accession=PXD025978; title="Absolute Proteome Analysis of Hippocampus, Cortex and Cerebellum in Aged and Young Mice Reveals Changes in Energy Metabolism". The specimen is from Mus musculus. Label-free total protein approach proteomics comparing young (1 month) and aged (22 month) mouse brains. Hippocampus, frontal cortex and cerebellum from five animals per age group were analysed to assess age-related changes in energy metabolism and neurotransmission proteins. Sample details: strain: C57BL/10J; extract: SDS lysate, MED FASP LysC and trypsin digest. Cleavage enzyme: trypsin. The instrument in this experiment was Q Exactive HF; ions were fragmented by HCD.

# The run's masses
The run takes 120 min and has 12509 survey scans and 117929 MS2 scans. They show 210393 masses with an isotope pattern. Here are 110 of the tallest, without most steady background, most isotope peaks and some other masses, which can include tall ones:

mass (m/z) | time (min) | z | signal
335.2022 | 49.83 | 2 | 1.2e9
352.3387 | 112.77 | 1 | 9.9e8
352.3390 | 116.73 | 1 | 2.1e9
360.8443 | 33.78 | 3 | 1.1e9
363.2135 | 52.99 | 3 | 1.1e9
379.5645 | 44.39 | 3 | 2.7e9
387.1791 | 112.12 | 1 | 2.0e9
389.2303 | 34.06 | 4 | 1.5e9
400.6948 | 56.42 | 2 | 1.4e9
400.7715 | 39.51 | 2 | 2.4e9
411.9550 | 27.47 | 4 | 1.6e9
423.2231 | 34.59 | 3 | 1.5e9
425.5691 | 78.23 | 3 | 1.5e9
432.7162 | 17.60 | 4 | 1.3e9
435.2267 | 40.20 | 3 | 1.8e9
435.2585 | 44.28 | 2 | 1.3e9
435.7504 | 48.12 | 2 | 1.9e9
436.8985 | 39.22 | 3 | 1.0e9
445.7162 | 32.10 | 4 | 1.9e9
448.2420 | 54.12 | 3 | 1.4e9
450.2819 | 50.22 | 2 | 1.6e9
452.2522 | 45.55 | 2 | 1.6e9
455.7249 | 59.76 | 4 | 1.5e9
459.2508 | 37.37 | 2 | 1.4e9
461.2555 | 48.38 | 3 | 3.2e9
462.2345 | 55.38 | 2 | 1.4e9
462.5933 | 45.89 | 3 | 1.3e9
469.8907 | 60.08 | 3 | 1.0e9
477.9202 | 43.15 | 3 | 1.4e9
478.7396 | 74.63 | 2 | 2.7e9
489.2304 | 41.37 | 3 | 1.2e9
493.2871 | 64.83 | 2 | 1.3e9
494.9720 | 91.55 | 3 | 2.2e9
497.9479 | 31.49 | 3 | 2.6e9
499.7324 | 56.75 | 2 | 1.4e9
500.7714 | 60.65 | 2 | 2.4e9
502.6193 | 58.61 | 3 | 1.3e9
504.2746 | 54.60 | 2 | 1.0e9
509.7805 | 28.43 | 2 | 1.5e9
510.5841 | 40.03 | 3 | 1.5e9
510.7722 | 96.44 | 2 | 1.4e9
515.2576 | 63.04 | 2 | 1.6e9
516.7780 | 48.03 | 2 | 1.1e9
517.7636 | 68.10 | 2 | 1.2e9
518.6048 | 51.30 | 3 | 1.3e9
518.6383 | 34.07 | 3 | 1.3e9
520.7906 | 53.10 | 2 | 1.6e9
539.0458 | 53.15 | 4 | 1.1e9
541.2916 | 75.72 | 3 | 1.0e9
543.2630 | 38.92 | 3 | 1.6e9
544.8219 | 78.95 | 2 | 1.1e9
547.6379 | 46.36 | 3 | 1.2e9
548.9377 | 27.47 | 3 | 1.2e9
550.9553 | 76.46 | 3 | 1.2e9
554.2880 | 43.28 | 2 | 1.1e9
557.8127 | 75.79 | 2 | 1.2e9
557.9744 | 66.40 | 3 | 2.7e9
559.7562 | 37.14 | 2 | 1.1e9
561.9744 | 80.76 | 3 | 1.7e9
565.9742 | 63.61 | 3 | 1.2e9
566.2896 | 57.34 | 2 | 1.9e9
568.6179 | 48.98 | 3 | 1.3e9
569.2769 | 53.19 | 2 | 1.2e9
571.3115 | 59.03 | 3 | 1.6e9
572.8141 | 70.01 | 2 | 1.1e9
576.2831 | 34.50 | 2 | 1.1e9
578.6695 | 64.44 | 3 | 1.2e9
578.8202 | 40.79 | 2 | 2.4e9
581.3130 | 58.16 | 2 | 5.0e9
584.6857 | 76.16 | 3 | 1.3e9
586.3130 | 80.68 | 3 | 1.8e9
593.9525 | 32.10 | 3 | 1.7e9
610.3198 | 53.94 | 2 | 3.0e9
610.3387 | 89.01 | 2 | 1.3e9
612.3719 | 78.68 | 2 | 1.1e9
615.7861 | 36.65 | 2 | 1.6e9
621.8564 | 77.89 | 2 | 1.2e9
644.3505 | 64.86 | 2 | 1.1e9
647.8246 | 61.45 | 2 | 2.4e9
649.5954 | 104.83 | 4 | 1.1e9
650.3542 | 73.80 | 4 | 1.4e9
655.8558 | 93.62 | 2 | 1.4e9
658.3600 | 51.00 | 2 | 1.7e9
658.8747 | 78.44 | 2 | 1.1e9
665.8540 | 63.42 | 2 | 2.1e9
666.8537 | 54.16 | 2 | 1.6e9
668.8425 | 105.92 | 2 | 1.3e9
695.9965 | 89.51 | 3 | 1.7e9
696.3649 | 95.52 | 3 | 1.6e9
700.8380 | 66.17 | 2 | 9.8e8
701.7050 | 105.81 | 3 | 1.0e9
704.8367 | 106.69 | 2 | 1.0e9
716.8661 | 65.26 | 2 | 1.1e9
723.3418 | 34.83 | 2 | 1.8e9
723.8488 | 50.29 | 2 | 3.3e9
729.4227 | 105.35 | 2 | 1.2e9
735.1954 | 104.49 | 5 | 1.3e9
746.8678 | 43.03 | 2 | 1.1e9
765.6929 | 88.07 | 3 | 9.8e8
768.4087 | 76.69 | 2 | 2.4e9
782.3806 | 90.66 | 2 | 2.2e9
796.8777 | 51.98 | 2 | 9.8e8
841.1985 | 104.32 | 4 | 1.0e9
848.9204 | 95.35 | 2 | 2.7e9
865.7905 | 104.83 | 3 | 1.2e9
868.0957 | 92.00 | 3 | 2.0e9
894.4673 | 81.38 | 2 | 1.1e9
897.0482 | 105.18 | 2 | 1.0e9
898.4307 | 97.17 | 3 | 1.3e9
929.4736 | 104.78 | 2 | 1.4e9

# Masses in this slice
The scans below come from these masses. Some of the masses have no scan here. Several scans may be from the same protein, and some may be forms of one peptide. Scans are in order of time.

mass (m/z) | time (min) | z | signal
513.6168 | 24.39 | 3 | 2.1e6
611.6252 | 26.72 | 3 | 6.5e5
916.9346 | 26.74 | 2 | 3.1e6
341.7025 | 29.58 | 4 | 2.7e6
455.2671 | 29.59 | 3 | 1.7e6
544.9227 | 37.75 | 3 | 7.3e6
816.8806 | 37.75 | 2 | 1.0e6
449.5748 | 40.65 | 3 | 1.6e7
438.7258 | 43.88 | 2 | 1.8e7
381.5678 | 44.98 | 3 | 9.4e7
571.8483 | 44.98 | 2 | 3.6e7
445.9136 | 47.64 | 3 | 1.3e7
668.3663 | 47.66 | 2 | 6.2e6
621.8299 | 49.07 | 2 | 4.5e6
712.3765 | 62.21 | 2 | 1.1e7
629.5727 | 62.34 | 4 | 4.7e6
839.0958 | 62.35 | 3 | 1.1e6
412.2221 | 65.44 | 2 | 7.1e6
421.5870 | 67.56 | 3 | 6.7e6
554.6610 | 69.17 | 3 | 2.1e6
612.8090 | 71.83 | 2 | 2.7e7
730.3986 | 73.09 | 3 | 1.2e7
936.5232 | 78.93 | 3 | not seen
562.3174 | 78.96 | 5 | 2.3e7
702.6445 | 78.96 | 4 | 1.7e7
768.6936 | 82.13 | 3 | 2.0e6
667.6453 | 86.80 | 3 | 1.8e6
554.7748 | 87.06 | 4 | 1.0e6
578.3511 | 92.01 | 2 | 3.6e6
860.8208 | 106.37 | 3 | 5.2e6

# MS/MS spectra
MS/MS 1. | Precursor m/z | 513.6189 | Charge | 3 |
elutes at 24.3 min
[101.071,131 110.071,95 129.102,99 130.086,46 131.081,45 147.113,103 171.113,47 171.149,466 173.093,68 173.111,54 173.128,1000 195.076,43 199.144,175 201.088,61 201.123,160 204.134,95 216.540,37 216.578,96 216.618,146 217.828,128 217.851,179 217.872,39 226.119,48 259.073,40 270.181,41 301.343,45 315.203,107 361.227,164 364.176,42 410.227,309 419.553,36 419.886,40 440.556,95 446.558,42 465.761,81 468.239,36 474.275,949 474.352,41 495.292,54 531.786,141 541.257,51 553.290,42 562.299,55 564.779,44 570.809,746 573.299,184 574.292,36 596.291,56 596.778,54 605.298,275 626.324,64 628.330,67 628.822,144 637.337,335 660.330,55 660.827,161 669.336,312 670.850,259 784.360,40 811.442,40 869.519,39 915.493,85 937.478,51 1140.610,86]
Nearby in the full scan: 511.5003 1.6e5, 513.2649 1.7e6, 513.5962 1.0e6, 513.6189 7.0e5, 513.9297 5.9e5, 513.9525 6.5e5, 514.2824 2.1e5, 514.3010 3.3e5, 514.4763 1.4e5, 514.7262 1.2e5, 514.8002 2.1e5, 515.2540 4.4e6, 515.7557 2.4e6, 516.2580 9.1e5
Top hit: VVAEPQAQRVQEGK (90%)
Source protein: La-related protein 4B (Larp4b, Q6A0A2)
Labelled peaks: immonium Q at 101.07, y1-H2O+ at 129.10, y1-NH3+ at 130.09, y1+ at 147.11, a2+ at 171.15, b2+ at 199.14, y2+ at 204.13, b3+ at 270.18, y10-NH3++ at 562.30, y10++ at 570.81, y11-H2O++ at 626.32, y12++ at 670.85, y8+ at 915.49, y10+ at 1140.61

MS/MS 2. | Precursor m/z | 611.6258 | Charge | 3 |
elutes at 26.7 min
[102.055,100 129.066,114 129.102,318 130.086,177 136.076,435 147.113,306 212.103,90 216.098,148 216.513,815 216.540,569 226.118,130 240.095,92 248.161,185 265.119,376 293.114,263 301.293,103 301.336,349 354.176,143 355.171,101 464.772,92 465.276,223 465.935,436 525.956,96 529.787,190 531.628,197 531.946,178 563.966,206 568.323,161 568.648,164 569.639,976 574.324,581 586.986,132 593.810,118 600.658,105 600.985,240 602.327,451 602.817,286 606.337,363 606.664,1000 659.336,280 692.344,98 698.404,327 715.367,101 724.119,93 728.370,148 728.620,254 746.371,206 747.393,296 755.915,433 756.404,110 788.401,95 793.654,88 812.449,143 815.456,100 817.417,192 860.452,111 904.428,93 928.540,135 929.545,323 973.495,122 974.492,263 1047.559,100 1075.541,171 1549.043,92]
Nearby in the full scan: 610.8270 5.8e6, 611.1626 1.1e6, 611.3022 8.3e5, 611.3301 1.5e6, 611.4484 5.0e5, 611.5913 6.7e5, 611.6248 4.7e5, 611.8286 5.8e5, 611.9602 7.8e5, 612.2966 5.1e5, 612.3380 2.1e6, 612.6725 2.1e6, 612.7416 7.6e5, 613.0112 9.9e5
Top hit: TNATSPGVNSSASPQATDK (90%)
Source protein: SLIT-ROBO Rho GTPase-activating protein 2 (Srgap2, Q91Z67)
Labelled peaks: y1-H2O+ at 129.10, y1-NH3+ at 130.09, y1+ at 147.11, b2+ at 216.10, y6+ at 659.34, b8+ at 728.37, y7+ at 746.37, y8+ at 817.42, y9+ at 904.43

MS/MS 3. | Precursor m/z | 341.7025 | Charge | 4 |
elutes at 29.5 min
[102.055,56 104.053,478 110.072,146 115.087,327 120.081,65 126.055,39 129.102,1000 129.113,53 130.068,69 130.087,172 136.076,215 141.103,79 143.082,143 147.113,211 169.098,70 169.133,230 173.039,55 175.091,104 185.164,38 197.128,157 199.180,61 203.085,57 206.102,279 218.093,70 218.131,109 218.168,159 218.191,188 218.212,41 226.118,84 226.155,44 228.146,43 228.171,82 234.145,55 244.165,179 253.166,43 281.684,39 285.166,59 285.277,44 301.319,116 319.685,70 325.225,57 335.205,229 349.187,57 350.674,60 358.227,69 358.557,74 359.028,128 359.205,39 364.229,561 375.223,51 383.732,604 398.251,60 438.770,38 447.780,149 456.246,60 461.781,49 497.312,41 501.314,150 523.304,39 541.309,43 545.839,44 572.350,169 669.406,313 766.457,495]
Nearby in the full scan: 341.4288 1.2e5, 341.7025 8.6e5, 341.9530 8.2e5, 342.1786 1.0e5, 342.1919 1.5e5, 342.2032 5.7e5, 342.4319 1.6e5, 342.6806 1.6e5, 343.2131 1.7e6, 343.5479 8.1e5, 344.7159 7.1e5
Top hit: MAAPVKPPATRPK (99%)
Source protein: SLIT-ROBO Rho GTPase-activating protein 2 (Srgap2, Q91Z67)
Labelled peaks: immonium M at 104.05, int AA-CO at 115.09, y1-H2O+ at 129.10, immonium R at 129.11, y1-NH3+ at 130.09, int AP-CO at 141.10, int AA at 143.08, y1+ at 147.11, int AP at 169.10, int PV-CO at 169.13, a2+ at 175.09, int PV at 197.13, b2+ at 203.09, y2-H2O+ at 226.16, int VK at 228.17, y2+ at 244.17, int PVK at 325.23, y6++ at 335.21, y10+++ at 364.23, y7-NH3++ at 375.22, y7++ at 383.73, y8-H2O++ at 438.77, y8++ at 447.78, y9++ at 497.31, y4+ at 501.31, y10++ at 545.84, y5+ at 572.35, y6+ at 669.41, y7+ at 766.46

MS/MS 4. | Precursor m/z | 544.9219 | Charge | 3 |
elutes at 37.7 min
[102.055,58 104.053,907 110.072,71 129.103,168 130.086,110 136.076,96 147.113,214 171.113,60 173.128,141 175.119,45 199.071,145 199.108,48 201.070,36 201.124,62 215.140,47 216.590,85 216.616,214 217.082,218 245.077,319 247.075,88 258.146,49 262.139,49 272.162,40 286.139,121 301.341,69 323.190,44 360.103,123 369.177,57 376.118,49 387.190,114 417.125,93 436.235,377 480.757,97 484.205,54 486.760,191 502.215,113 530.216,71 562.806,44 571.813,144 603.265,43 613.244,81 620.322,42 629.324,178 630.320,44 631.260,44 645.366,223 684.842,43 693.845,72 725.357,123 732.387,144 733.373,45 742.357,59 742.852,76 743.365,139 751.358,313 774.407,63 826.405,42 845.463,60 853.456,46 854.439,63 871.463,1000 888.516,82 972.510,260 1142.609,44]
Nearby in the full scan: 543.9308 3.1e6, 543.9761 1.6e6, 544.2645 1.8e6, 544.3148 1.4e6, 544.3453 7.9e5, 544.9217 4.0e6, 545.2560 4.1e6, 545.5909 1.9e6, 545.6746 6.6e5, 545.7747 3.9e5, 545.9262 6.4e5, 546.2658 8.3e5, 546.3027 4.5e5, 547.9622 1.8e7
Top hit: VEDWMTAVLHEM[+15.9949]R (85%); or something unlisted (15%)
Source protein: Dynein, axonemal, heavy chain 10 (Dnah10, F7ABZ6)
Labelled peaks: immonium E at 102.06, immonium M at 104.05, immonium H at 110.07, y1+ at 175.12, a2+ at 201.12, y7++ at 436.24, y8++ at 486.76, y7-H2O+ at 853.46, y7-NH3+ at 854.44, y7+ at 871.46, y8+ at 972.51

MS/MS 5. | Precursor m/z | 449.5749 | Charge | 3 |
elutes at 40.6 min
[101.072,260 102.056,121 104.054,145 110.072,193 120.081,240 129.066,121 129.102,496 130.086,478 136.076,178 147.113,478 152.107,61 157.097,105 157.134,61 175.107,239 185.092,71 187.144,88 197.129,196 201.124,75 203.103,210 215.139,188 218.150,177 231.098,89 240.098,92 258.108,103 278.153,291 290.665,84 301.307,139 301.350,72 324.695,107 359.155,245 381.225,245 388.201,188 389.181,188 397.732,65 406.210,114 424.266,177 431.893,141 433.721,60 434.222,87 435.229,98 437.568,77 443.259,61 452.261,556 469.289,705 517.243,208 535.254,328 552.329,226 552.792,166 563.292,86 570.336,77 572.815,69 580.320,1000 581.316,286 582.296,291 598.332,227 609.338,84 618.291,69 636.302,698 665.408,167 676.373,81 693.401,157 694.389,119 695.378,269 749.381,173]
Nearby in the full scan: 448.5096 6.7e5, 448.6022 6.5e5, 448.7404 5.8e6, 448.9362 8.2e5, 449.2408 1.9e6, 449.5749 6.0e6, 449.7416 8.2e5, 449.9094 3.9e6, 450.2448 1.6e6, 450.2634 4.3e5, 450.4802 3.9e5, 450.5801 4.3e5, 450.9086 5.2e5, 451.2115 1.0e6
Top hit: EIRAQLTEQMK (99%)
Source protein: SLIT-ROBO Rho GTPase-activating protein 2 (Srgap2, Q91Z67)
Labelled peaks: immonium Q at 101.07, a1+ at 102.06, immonium M at 104.05, y1-H2O+ at 129.10, y1-NH3+ at 130.09, y1+ at 147.11, int TE-CO at 203.10, a2+ at 215.14, int TE at 231.10, int EQ-H2O at 240.10, int EQ at 258.11, y2+ at 278.15, b5-H2O++ at 290.67, int TEQ at 359.16, b3-H2O+ at 381.23, y3-H2O+ at 388.20, y3-NH3+ at 389.18, b7-H2O++ at 397.73, y3+ at 406.21, b4-H2O+ at 452.26, int IRAQ at 469.29, y4-H2O+ at 517.24, y4+ at 535.25, y9++ at 552.79, a5+ at 570.34, b5-H2O+ at 580.32, b5+ at 598.33, y10++ at 609.34, y5-H2O+ at 618.29, y5+ at 636.30, b6-H2O+ at 693.40, b6-NH3+ at 694.39, y6+ at 749.38

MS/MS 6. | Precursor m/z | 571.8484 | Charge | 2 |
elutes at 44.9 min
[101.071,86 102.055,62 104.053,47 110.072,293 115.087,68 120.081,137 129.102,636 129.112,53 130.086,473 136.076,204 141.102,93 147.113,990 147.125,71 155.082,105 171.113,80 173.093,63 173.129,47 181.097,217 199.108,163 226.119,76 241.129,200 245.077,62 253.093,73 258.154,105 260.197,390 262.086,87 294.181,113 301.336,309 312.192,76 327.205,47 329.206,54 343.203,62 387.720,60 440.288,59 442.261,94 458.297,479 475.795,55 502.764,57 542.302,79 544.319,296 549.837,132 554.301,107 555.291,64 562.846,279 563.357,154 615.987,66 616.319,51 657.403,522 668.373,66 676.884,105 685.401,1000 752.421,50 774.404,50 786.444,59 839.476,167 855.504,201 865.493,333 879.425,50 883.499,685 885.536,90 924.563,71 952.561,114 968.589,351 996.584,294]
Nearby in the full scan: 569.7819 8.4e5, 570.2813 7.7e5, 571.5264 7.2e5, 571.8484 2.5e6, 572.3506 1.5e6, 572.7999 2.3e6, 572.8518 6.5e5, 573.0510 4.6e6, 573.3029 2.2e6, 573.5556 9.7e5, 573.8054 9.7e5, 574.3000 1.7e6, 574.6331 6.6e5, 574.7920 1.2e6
Top hit: TRISNIPTIK (90%)
Source protein: Glutathione S-transferase A4 (Gsta4, P24472)
Labelled peaks: y1-H2O+ at 129.10, immonium R at 129.11, y1-NH3+ at 130.09, y1+ at 147.11, int PT-CO at 171.11, int PT-H2O at 181.10, int PT at 199.11, b2-NH3+ at 241.13, b2+ at 258.15, y2+ at 260.20, int IPT-H2O at 294.18, int IPT at 312.19, b6++ at 343.20, y4-H2O+ at 440.29, y4+ at 458.30, b5-H2O+ at 554.30, b5-NH3+ at 555.29, precursor-H2O++ at 562.85, a6+ at 657.40, b6-NH3+ at 668.37, b6+ at 685.40, a8+ at 855.50, b8-H2O+ at 865.49, b8+ at 883.50, y8+ at 885.54, a9+ at 968.59, b9+ at 996.58

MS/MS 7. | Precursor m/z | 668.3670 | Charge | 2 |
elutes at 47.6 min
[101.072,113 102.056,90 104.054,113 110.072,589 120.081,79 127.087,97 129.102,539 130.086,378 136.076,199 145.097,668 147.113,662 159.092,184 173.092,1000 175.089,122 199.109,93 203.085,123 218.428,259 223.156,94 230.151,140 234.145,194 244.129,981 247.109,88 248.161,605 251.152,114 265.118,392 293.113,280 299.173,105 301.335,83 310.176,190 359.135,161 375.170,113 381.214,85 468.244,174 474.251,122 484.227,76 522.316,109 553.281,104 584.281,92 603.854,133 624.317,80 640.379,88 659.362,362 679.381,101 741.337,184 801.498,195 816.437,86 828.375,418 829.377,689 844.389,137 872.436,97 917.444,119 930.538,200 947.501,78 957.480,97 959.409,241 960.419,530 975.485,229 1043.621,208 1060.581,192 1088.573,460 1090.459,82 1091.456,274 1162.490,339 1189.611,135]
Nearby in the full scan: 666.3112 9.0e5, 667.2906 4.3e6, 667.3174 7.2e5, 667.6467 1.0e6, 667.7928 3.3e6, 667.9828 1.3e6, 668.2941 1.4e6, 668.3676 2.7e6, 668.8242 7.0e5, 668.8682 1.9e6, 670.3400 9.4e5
Top hit: EYLEGRNLITK (99%)
Source protein: SLIT-ROBO Rho GTPase-activating protein 2 (Srgap2, Q91Z67)
Labelled peaks: a1+ at 102.06, y1-H2O+ at 129.10, y1-NH3+ at 130.09, immonium Y at 136.08, y1+ at 147.11, y2-H2O+ at 230.15, y2+ at 248.16, a2+ at 265.12, b2+ at 293.11, y9++ at 522.32, precursor-H2O++ at 659.36, y7+ at 801.50, b7-H2O+ at 844.39, y8+ at 930.54, a8+ at 947.50, b8-H2O+ at 957.48, b8+ at 975.49, y9+ at 1043.62, a9+ at 1060.58, b9+ at 1088.57, b10+ at 1189.61
Further peaks fit a co-eluting peptide: TAAMMSSADSFSK (2+), giving b2+ at 173.09, y2+ at 234.15, b3+ at 244.13, b4+ at 375.17, y3+ at 381.21, y4+ at 468.24, y7+ at 741.34, y8+ at 828.38, y9+ at 959.41, y10+ at 1090.46

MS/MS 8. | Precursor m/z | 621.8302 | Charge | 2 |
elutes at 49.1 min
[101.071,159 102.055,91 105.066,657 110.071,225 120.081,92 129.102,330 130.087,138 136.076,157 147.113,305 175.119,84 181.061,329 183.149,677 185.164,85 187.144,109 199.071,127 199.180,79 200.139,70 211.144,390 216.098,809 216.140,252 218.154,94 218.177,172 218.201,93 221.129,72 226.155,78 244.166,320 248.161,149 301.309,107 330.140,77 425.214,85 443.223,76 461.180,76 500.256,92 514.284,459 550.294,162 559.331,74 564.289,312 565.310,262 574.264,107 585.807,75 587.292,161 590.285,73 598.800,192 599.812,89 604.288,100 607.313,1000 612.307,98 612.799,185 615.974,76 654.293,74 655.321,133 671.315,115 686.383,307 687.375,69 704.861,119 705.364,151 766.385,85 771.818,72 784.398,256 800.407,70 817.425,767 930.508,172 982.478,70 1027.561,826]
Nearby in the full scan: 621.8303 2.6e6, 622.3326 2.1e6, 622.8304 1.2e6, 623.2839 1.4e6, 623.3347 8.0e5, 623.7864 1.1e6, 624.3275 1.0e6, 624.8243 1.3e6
Top hit: SQPIMSQNLPK (99%)
Source protein: SLIT-ROBO Rho GTPase-activating protein 2 (Srgap2, Q91Z67)
Labelled peaks: immonium Q at 101.07, y1-H2O+ at 129.10, y1-NH3+ at 130.09, y1+ at 147.11, b2-NH3+ at 199.07, b2+ at 216.10, y2-H2O+ at 226.16, y2+ at 244.17, int SQN at 330.14, int SQNL at 443.22, int MSQN at 461.18, y9++ at 514.28, int PIMSQN at 671.32, y6+ at 686.38, y7+ at 817.43, y8+ at 930.51, y9+ at 1027.56

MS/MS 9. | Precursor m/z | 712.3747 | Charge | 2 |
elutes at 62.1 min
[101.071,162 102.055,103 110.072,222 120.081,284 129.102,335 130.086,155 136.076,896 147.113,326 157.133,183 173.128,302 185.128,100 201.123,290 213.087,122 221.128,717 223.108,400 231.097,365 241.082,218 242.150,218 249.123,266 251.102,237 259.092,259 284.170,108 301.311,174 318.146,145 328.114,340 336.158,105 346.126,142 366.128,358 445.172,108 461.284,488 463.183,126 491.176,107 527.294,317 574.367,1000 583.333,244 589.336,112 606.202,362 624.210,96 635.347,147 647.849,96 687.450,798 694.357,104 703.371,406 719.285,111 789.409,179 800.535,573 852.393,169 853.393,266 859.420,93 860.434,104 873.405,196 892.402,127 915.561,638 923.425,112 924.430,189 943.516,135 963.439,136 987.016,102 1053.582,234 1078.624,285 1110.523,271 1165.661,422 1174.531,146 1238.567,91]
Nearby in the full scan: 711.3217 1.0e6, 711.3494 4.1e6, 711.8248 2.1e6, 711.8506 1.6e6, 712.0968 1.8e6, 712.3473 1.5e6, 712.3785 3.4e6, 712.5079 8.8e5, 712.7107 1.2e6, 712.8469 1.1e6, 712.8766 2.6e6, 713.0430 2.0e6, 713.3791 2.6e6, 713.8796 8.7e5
Top hit: EESYDLILSRAK (99%)
Source protein: Glutathione S-transferase A4 (Gsta4, P24472)
Labelled peaks: a1+ at 102.06, y1-H2O+ at 129.10, y1-NH3+ at 130.09, immonium Y at 136.08, y1+ at 147.11, y2-NH3+ at 201.12, int SY-CO at 223.11, a2+ at 231.10, b2-H2O+ at 241.08, int SY at 251.10, b2+ at 259.09, b3-H2O+ at 328.11, b3+ at 346.13, int SYD at 366.13, y4+ at 461.28, b4-H2O+ at 491.18, y5+ at 574.37, y10++ at 583.33, b5-H2O+ at 606.20, b5+ at 624.21, y11++ at 647.85, y6+ at 687.45, precursor-H2O++ at 703.37, b6-H2O+ at 719.29, y7+ at 800.54, y8+ at 915.56, y9+ at 1078.62, y10+ at 1165.66

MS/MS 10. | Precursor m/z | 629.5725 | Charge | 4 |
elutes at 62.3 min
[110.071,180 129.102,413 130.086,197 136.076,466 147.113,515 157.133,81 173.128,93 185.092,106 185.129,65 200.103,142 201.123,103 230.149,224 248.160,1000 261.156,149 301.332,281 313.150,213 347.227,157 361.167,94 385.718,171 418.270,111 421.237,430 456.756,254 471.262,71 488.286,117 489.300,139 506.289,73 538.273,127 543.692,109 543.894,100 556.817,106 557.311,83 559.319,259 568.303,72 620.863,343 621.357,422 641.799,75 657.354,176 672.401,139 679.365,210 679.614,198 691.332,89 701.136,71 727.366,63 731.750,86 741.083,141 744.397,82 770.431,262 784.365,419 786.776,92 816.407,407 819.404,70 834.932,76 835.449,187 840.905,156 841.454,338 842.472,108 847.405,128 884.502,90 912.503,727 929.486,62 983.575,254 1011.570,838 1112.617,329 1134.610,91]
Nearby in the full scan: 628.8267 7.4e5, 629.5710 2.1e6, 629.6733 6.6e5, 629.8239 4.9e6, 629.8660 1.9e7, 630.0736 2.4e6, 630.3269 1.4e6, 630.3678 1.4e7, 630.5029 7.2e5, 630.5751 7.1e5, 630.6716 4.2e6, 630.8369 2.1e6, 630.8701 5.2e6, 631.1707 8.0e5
Top hit: VTARTGASCPSGGHVADIYLANINK (99%)
Source protein: SLIT-ROBO Rho GTPase-activating protein 2 (Srgap2, Q91Z67)
Labelled peaks: immonium H at 110.07, y1-H2O+ at 129.10, y1-NH3+ at 130.09, immonium Y at 136.08, y1+ at 147.11, a2+ at 173.13, b2+ at 201.12, y2+ at 261.16, y4+ at 488.29, y5+ at 559.32, b14++ at 641.80, y6+ at 672.40, b15++ at 691.33, b8-NH3+ at 727.37, b8+ at 744.40, b17++ at 784.37, y16++ at 834.93, b18++ at 840.91, b9+ at 847.41, y10+ at 1134.61

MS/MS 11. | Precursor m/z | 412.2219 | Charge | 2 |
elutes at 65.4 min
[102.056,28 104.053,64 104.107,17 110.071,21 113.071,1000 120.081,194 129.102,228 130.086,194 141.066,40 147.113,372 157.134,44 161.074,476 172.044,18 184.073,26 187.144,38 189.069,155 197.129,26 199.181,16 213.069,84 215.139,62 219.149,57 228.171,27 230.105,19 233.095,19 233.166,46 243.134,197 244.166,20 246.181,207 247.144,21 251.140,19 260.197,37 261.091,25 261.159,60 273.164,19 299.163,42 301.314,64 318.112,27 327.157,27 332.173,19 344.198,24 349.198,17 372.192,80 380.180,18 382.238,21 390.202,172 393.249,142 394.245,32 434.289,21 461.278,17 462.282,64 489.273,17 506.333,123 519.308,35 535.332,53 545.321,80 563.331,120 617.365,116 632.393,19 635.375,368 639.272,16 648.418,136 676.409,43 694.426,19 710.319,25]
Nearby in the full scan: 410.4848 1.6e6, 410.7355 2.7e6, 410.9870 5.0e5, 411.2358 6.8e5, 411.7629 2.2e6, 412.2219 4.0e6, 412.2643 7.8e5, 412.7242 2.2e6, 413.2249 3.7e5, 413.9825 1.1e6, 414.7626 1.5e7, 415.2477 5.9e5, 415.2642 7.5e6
Top hit: GMELFVK (99%)
Source protein: Aminoacylase-1 (Acy1, Q99JW2)
Labelled peaks: immonium E at 102.06, immonium M at 104.05, immonium F at 120.08, y1-H2O+ at 129.10, y1-NH3+ at 130.09, y1+ at 147.11, a2+ at 161.07, b2+ at 189.07, int EL-CO at 215.14, int FV-CO at 219.15, y2-H2O+ at 228.17, int ME-CO at 233.10, int LF-CO at 233.17, int EL at 243.13, y2+ at 246.18, int FV at 247.14, int ME at 261.09, int LF at 261.16, b3+ at 318.11, int ELF-H2O at 372.19, int ELF at 390.20, y3+ at 393.25, int ELFV at 489.27, y4+ at 506.33, y5-H2O+ at 617.37, y5+ at 635.38

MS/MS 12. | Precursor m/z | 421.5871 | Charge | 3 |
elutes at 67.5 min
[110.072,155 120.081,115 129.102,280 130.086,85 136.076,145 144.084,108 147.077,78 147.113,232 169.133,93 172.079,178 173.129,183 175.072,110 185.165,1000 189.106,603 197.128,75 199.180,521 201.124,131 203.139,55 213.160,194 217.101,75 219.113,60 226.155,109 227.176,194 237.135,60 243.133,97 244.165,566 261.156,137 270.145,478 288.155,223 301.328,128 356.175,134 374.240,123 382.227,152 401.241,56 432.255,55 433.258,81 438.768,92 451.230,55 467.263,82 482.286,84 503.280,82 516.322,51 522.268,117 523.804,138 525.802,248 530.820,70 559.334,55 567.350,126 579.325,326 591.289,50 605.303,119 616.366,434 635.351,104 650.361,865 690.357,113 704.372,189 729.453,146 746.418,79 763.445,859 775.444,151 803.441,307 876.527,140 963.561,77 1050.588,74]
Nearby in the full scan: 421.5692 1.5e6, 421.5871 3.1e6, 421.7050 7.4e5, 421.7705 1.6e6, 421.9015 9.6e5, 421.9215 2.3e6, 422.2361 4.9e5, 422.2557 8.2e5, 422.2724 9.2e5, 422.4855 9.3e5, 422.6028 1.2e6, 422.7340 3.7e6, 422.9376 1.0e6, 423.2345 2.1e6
Top hit: VISSILAFREK (99%)
Source protein: Aminoacylase-1 (Acy1, Q99JW2)
Labelled peaks: immonium F at 120.08, y1-H2O+ at 129.10, y1-NH3+ at 130.09, y1+ at 147.11, a2+ at 185.17, b2+ at 213.16, int ISS-H2O at 270.15, int ISS at 288.16, y6++ at 382.23, int ISSI at 401.24, y3+ at 432.26, y7++ at 438.77, y8++ at 482.29, y9++ at 525.80, y4+ at 579.33, y5+ at 650.36, y6-NH3+ at 746.42, y6+ at 763.45, y7+ at 876.53, y8+ at 963.56, y9+ at 1050.59

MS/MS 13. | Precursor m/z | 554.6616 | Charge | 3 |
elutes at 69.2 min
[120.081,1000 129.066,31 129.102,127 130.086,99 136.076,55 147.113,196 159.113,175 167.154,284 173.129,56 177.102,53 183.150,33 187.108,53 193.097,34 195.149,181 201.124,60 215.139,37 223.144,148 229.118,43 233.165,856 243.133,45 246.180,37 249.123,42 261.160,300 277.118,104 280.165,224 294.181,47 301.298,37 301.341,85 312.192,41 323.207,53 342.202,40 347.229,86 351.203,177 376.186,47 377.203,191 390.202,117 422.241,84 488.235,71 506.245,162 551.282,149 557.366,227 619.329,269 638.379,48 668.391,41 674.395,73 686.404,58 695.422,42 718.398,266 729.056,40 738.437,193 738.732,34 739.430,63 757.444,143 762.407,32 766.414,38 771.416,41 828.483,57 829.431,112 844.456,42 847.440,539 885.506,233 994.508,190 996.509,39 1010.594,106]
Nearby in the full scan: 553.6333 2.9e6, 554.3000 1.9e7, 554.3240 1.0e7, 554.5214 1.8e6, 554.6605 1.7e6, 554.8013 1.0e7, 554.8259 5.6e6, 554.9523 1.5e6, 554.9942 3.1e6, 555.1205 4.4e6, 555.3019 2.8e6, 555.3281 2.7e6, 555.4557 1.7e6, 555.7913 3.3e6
Top hit: SVSIQYLEAVRRLK (60%); or something unlisted (40%)
Source protein: Aminoacylase-1 (Acy1, Q99JW2), if the peptide is right
Labelled peaks: y1-H2O+ at 129.10, y1-NH3+ at 130.09, immonium Y at 136.08, y1+ at 147.11, a2+ at 159.11, b2+ at 187.11, y10++ at 638.38, y11-NH3++ at 686.40, y12++ at 738.44
Further peaks fit a co-eluting peptide: LFEVIETEK (2+), giving b2+ at 261.16, y3+ at 377.20, b3+ at 390.20, y4+ at 506.25, y5+ at 619.33, y6+ at 718.40, y7+ at 847.44, y8+ at 994.51

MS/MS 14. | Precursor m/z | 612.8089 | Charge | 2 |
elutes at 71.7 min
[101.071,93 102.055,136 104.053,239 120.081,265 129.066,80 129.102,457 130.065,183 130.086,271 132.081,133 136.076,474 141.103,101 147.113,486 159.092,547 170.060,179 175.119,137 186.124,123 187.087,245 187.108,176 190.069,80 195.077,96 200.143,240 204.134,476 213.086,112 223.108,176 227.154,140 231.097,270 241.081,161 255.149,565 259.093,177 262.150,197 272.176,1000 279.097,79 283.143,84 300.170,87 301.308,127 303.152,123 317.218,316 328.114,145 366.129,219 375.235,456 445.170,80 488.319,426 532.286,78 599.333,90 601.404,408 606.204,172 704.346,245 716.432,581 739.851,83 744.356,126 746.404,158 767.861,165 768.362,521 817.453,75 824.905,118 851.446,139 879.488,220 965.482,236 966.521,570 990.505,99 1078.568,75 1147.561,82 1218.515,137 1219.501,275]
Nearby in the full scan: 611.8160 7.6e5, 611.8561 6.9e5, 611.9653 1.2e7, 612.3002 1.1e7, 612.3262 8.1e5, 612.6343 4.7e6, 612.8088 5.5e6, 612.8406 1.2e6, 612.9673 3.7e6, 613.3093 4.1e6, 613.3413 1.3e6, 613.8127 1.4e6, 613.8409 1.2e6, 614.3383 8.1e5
Relative to scan 9, the neutral mass is about 199.13 Da lighter. The peaks in common include that scan's b2+. Shifted by that mass: that scan's y4+ to 262.15 (y2+ here), y5+ to 375.24 (y3+ here), y6+ to 488.32 (y4+ here), y7+ to 601.40 (y5+ here), y8+ to 716.43 (y6+ here).
Top hit: EESYDLILSR (99%)
Source protein: Glutathione S-transferase A4 (Gsta4, P24472)
Labelled peaks: a1+ at 102.06, immonium Y at 136.08, y1+ at 175.12, a2+ at 231.10, b2-H2O+ at 241.08, b2+ at 259.09, y2+ at 262.15, b3-H2O+ at 328.11, int SYD at 366.13, y3+ at 375.24, y4+ at 488.32, y5+ at 601.40, b5-H2O+ at 606.20, y6+ at 716.43, y7+ at 879.49, y8+ at 966.52
Further peaks fit a co-eluting peptide: RFLDTAFNLK (2+), giving y1+ at 147.11, b4+ at 532.29, b7+ at 851.45, b8+ at 965.48, b9+ at 1078.57

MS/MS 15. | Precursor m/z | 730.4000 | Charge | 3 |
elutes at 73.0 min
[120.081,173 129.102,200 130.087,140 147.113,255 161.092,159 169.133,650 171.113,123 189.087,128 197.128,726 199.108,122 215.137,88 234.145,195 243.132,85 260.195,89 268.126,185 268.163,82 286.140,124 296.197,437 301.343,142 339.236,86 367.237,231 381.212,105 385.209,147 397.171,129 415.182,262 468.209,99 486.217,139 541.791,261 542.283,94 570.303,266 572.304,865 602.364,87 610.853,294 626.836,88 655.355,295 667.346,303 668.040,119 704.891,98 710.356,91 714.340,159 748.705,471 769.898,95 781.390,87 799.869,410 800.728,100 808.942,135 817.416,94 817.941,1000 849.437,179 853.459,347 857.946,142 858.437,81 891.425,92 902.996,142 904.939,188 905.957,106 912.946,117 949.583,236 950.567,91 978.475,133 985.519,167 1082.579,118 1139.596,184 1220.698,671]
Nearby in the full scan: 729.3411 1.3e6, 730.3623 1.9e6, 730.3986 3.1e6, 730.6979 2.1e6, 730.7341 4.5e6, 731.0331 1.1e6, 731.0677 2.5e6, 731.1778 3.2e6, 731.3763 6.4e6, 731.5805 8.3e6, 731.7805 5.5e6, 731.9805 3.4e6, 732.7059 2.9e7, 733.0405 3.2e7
Top hit: TSPVVAPTSEPSSPLHTQLLK (90%)
Source protein: SLIT-ROBO Rho GTPase-activating protein 2 (Srgap2, Q91Z67)
Labelled peaks: y1-H2O+ at 129.10, y1-NH3+ at 130.09, y1+ at 147.11, a2+ at 161.09, b2+ at 189.09, y2+ at 260.20, b3-H2O+ at 268.13, int VAP at 268.16, b3+ at 286.14, int PVV at 296.20, int PVVA at 367.24, b4+ at 385.21, int PTSE at 415.18, y11++ at 610.85, y15-H2O++ at 808.94, y15++ at 817.94, y16++ at 853.46, y17++ at 903.00, y8+ at 949.58, y11+ at 1220.70

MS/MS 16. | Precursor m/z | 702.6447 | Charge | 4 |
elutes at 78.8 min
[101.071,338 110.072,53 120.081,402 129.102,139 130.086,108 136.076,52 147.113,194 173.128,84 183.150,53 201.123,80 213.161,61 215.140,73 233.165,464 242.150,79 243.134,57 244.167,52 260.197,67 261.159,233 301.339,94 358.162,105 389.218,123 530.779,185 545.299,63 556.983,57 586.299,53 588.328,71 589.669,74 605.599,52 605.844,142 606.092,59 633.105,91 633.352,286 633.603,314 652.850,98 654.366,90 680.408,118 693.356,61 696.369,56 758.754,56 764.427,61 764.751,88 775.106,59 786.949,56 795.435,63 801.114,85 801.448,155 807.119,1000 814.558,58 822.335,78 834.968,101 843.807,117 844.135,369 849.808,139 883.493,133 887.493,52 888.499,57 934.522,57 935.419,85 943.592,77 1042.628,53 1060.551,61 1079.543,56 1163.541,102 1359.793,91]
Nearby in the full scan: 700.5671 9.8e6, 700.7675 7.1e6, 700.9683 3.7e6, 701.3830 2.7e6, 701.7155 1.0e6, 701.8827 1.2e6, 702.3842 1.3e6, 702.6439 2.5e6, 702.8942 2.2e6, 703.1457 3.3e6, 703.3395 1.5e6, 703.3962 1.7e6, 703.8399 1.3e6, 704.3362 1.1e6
Top hit: FLQPGSQRKPPPDGPYVEVVRTVLK (90%)
Source protein: Glutathione S-transferase A4 (Gsta4, P24472)
Labelled peaks: immonium Q at 101.07, immonium F at 120.08, y1-H2O+ at 129.10, y1-NH3+ at 130.09, immonium Y at 136.08, y1+ at 147.11, int TV-CO at 173.13, int TV at 201.12, int VL at 213.16, a2+ at 233.17, int LQ at 242.15, y2+ at 260.20, b2+ at 261.16, b3+ at 389.22, y15+++ at 556.98, int PGSQRK at 654.37, y12++ at 680.41, y22+++ at 807.12, y7+ at 814.56, y15++ at 834.97, y23+++ at 849.81, y16++ at 883.49, y24+++ at 887.49, y8+ at 943.59, y12+ at 1359.79

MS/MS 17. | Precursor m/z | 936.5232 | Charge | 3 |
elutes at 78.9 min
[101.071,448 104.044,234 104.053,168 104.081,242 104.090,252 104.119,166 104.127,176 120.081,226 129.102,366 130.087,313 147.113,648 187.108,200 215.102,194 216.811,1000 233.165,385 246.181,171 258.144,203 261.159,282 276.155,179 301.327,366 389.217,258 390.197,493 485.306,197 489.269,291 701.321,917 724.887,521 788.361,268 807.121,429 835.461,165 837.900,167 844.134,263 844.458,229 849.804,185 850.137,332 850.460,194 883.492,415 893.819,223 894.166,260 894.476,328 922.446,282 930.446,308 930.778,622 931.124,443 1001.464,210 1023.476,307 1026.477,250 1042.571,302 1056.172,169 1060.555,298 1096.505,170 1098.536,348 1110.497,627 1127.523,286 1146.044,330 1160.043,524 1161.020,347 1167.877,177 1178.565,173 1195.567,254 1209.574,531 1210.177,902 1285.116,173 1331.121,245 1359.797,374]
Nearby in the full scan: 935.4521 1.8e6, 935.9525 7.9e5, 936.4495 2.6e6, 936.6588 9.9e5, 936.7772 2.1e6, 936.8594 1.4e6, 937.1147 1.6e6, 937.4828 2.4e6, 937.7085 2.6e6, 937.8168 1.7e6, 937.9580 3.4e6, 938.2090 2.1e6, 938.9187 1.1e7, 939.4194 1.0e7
The same neutral mass as scan 16, in a different charge state and at about the same time. The peaks in common include scan 16's b2+, b3+, y1+, y12+, y16++, y22+++ and y23+++.
Top hit: FLQPGSQRKPPPDGPYVEVVRTVLK (60%); or something unlisted (40%)
Source protein: Glutathione S-transferase A4 (Gsta4, P24472), if the peptide is right
Labelled peaks: immonium Q at 101.07, immonium F at 120.08, y1-H2O+ at 129.10, y1-NH3+ at 130.09, y1+ at 147.11, a2+ at 233.17, b2+ at 261.16, b3+ at 389.22, b13++ at 724.89, y22+++ at 807.12, y23+++ at 849.80, y23+++ 13C at 850.14, y16++ at 883.49, b9+ at 1042.57, y22++ at 1210.18, y12+ at 1359.80

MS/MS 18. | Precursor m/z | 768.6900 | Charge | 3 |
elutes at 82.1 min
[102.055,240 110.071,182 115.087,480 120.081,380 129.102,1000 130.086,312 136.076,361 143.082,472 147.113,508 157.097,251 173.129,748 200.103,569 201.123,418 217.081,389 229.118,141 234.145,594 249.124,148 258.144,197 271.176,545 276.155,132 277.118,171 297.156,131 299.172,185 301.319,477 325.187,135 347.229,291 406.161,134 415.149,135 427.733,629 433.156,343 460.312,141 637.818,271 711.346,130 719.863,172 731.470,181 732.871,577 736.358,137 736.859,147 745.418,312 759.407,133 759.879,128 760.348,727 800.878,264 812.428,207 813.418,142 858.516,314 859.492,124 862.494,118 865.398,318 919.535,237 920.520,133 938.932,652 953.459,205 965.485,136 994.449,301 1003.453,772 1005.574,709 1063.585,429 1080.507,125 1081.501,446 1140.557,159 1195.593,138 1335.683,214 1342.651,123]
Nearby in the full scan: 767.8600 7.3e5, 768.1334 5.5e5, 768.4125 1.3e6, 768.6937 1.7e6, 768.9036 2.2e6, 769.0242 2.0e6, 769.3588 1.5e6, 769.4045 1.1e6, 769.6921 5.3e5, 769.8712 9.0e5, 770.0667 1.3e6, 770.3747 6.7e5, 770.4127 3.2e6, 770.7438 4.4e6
Top hit: AAGVEFEEEFLETREQYEK (99%)
Source protein: Glutathione S-transferase A4 (Gsta4, P24472)
Labelled peaks: immonium E at 102.06, a2+ at 115.09, immonium F at 120.08, y1-H2O+ at 129.10, y1-NH3+ at 130.09, immonium Y at 136.08, b2+ at 143.08, y1+ at 147.11, b3+ at 200.10, y2-H2O+ at 258.14, a4+ at 271.18, y2+ at 276.16, b4+ at 299.17, int EFE at 406.16, y11++ at 736.36, y11++ 13C at 736.86, y12++ at 800.88, y13++ at 865.40, y14++ at 938.93, y15-H2O++ at 994.45, y15++ at 1003.45, y17++ at 1081.50, y9+ at 1195.59

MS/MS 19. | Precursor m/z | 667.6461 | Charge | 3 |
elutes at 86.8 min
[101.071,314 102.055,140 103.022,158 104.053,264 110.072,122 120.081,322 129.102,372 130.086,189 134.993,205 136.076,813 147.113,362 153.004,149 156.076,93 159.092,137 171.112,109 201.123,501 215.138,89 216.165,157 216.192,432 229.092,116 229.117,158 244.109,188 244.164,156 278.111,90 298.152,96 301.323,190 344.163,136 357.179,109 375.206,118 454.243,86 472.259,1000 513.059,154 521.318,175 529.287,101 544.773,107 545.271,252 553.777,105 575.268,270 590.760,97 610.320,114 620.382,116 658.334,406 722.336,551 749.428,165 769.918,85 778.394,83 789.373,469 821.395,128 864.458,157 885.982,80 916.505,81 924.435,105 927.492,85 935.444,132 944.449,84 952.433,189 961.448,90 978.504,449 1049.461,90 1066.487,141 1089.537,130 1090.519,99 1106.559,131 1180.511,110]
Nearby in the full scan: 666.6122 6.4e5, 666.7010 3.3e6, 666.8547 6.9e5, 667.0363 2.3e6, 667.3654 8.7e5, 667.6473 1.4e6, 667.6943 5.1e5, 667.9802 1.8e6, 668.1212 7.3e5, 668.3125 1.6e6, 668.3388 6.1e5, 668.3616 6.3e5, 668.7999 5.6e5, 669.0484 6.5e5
Top hit: QRLMEMYNNVFCPPMK (99%)
Source protein: SLIT-ROBO Rho GTPase-activating protein 2 (Srgap2, Q91Z67)
Labelled peaks: a1+ at 101.07, immonium E at 102.06, immonium M at 104.05, immonium F at 120.08, y1-H2O+ at 129.10, y1-NH3+ at 130.09, immonium Y at 136.08, y1+ at 147.11, int NN at 229.09, int YN at 278.11, y3+ at 375.21, y4+ at 472.26, b4+ at 529.29, y5+ at 575.27, b9++ at 590.76, b5+ at 658.33, y6+ at 722.34, b6+ at 789.37, y7+ at 821.40, a7+ at 924.44, y8+ at 935.44, b7+ at 952.43, b8-NH3+ at 1049.46, b8+ at 1066.49, b9+ at 1180.51

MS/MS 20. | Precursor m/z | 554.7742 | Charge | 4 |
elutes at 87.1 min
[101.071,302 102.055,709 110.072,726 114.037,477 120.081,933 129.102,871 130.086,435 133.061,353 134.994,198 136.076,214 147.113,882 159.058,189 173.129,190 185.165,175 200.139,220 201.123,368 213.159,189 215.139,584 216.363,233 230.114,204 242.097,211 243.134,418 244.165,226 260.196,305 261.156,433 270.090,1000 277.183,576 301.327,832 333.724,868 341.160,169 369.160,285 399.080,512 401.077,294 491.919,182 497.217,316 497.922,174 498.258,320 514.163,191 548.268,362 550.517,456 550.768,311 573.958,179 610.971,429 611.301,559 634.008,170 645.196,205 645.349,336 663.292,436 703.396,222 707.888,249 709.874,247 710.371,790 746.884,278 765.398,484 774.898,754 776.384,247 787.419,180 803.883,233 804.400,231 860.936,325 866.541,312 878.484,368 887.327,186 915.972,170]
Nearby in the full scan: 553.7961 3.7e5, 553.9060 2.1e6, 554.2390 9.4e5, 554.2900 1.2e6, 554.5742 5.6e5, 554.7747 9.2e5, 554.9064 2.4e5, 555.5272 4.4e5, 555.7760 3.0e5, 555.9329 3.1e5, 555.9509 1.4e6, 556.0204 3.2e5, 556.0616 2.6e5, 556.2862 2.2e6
Top hit: unassigned

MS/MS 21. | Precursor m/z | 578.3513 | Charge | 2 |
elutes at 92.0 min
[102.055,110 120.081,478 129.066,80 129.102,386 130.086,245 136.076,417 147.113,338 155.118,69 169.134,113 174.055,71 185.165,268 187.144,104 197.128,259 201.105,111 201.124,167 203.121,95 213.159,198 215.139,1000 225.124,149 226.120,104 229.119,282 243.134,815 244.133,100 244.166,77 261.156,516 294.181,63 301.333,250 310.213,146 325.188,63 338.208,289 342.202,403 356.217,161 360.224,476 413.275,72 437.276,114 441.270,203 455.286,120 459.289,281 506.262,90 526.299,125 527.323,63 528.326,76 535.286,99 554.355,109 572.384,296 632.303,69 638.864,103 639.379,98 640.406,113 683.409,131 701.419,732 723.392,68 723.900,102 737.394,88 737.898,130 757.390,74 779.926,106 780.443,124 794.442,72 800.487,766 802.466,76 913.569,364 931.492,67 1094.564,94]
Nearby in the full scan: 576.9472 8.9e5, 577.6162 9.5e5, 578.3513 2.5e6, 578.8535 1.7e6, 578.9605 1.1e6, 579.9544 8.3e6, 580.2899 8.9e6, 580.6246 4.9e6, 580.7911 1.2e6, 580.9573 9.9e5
Top hit: LEVLIDIVNK (99%)
Source protein: Dynein, axonemal, heavy chain 10 (Dnah10, F7ABZ6)
Labelled peaks: immonium E at 102.06, y1-H2O+ at 129.10, y1-NH3+ at 130.09, y1+ at 147.11, int VL-CO at 185.17, int EV-CO at 201.12, int VL at 213.16, a2+ at 215.14, b2-H2O+ at 225.12, int EV at 229.12, b2+ at 243.13, y2+ at 261.16, b3+ at 342.20, y3+ at 360.22, b4-H2O+ at 437.28, int VLID at 441.27, b4+ at 455.29, y6+ at 701.42, y8+ at 913.57

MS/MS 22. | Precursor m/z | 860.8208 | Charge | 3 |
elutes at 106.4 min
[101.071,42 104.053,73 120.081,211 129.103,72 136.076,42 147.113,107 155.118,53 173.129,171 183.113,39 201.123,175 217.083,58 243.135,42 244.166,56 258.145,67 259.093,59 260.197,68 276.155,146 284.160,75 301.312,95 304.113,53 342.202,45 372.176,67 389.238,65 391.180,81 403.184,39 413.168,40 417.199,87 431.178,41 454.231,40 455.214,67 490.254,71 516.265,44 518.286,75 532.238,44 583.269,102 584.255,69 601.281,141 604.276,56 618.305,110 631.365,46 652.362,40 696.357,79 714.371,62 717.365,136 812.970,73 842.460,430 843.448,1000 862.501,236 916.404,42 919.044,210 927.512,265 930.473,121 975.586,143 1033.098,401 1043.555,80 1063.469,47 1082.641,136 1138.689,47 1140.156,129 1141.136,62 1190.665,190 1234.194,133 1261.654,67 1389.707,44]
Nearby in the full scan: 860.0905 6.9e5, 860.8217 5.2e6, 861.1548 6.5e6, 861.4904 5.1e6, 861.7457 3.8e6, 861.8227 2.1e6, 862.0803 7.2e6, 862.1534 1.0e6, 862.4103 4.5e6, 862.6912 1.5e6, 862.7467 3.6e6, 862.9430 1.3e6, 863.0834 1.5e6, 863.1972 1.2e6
Top hit: LSTDVDLIVEVLRSLPLVQVDEK (99%)
Source protein: La-related protein 4B (Larp4b, Q6A0A2)
Labelled peaks: immonium Q at 101.07, y1-H2O+ at 129.10, y1+ at 147.11, a2+ at 173.13, b2-H2O+ at 183.11, b2+ at 201.12, int TD at 217.08, y2-H2O+ at 258.15, y2+ at 276.16, b3-H2O+ at 284.16, int STD at 304.11, int DLI at 342.20, y3+ at 391.18, int STDV at 403.18, b4+ at 417.20, int TDVD at 431.18, y4+ at 490.25, b5+ at 516.27, y5-NH3+ at 601.28, y5+ at 618.31, int PLVQVD at 652.36, y6+ at 717.37, y14++ at 812.97, y15++ at 862.50, y16++ at 919.04, y8+ at 927.51, y17++ at 975.59, y18++ at 1033.10, y19++ at 1082.64, y20++ at 1140.16, y21++ at 1190.67, y22++ at 1234.19
Further peaks fit a co-eluting peptide: QEGIATSDNFMQAFLNVLEQCPK (3+), giving y2+ at 244.17, y5+ at 604.28, b9+ at 916.40, y8+ at 930.47, y9+ at 1043.56, b10+ at 1063.47, y11+ at 1261.65

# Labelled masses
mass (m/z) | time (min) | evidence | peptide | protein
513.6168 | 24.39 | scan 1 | VVAEPQAQRVQEGK | Larp4b
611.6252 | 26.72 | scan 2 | TNATSPGVNSSASPQATDK | Srgap2
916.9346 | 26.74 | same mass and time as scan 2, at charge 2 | TNATSPGVNSSASPQATDK | Srgap2
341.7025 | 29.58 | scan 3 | MAAPVKPPATRPK | Srgap2
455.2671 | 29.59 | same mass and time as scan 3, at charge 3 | MAAPVKPPATRPK | Srgap2
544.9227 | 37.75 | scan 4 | VEDWMTAVLHEM[+15.9949]R | Dnah10
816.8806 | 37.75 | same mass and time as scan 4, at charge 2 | VEDWMTAVLHEM[+15.9949]R | Dnah10
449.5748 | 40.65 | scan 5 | EIRAQLTEQMK | Srgap2
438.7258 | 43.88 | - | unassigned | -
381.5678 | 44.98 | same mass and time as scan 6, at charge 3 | TRISNIPTIK | Gsta4
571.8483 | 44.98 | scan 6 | TRISNIPTIK | Gsta4
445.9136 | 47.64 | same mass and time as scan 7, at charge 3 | EYLEGRNLITK | Srgap2
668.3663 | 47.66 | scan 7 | EYLEGRNLITK | Srgap2
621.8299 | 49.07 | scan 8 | SQPIMSQNLPK | Srgap2
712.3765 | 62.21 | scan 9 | EESYDLILSRAK | Gsta4
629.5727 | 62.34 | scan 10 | VTARTGASCPSGGHVADIYLANINK | Srgap2
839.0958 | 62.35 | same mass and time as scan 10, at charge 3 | VTARTGASCPSGGHVADIYLANINK | Srgap2
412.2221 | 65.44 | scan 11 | GMELFVK | Acy1
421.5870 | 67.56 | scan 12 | VISSILAFREK | Acy1
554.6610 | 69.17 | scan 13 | SVSIQYLEAVRRLK (uncertain) | Acy1, if the peptide is right
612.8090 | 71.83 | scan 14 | EESYDLILSR | Gsta4
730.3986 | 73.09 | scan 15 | TSPVVAPTSEPSSPLHTQLLK | Srgap2
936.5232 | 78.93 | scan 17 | FLQPGSQRKPPPDGPYVEVVRTVLK (uncertain) | Gsta4, if the peptide is right
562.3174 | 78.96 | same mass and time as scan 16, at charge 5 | FLQPGSQRKPPPDGPYVEVVRTVLK | Gsta4
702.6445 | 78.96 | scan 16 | FLQPGSQRKPPPDGPYVEVVRTVLK | Gsta4
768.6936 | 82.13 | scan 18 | AAGVEFEEEFLETREQYEK | Gsta4
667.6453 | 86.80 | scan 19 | QRLMEMYNNVFCPPMK | Srgap2
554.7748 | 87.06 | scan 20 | unassigned | -
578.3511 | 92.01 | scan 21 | LEVLIDIVNK | Dnah10
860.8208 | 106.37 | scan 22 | LSTDVDLIVEVLRSLPLVQVDEK | Larp4b

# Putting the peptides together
- Scans 1 and 22: 2 peptides of La-related protein 4B (Larp4b, Q6A0A2). These scans cover residues 9-22 and 205-227 of its 741 residues.
- Scans 2, 3, 5, 7, 8, 10, 15 and 19: 8 peptides of SLIT-ROBO Rho GTPase-activating protein 2 (Srgap2, Q91Z67). These scans cover residues 23-33, 327-342, 456-466, 812-836, 877-887, 982-1002, 1030-1042 and 1049-1067 of its 1071 residues.
- Scans 4 and 21: 2 peptides of Dynein, axonemal, heavy chain 10 (Dnah10, F7ABZ6). These scans cover residues 604-613 and 1700-1712 of its 4534 residues.
- Scans 6, 9, 14, 16 and 18: 5 peptides of Glutathione S-transferase A4 (Gsta4, P24472). These scans cover residues 25-43, 118-129, 186-195 and 197-221 of its 222 residues. Scan 17 may belong here too.
- Scans 11 and 12: 2 peptides of Aminoacylase-1 (Acy1, Q99JW2). These scans cover residues 154-160 and 222-232 of its 408 residues. Scan 13 may belong here too.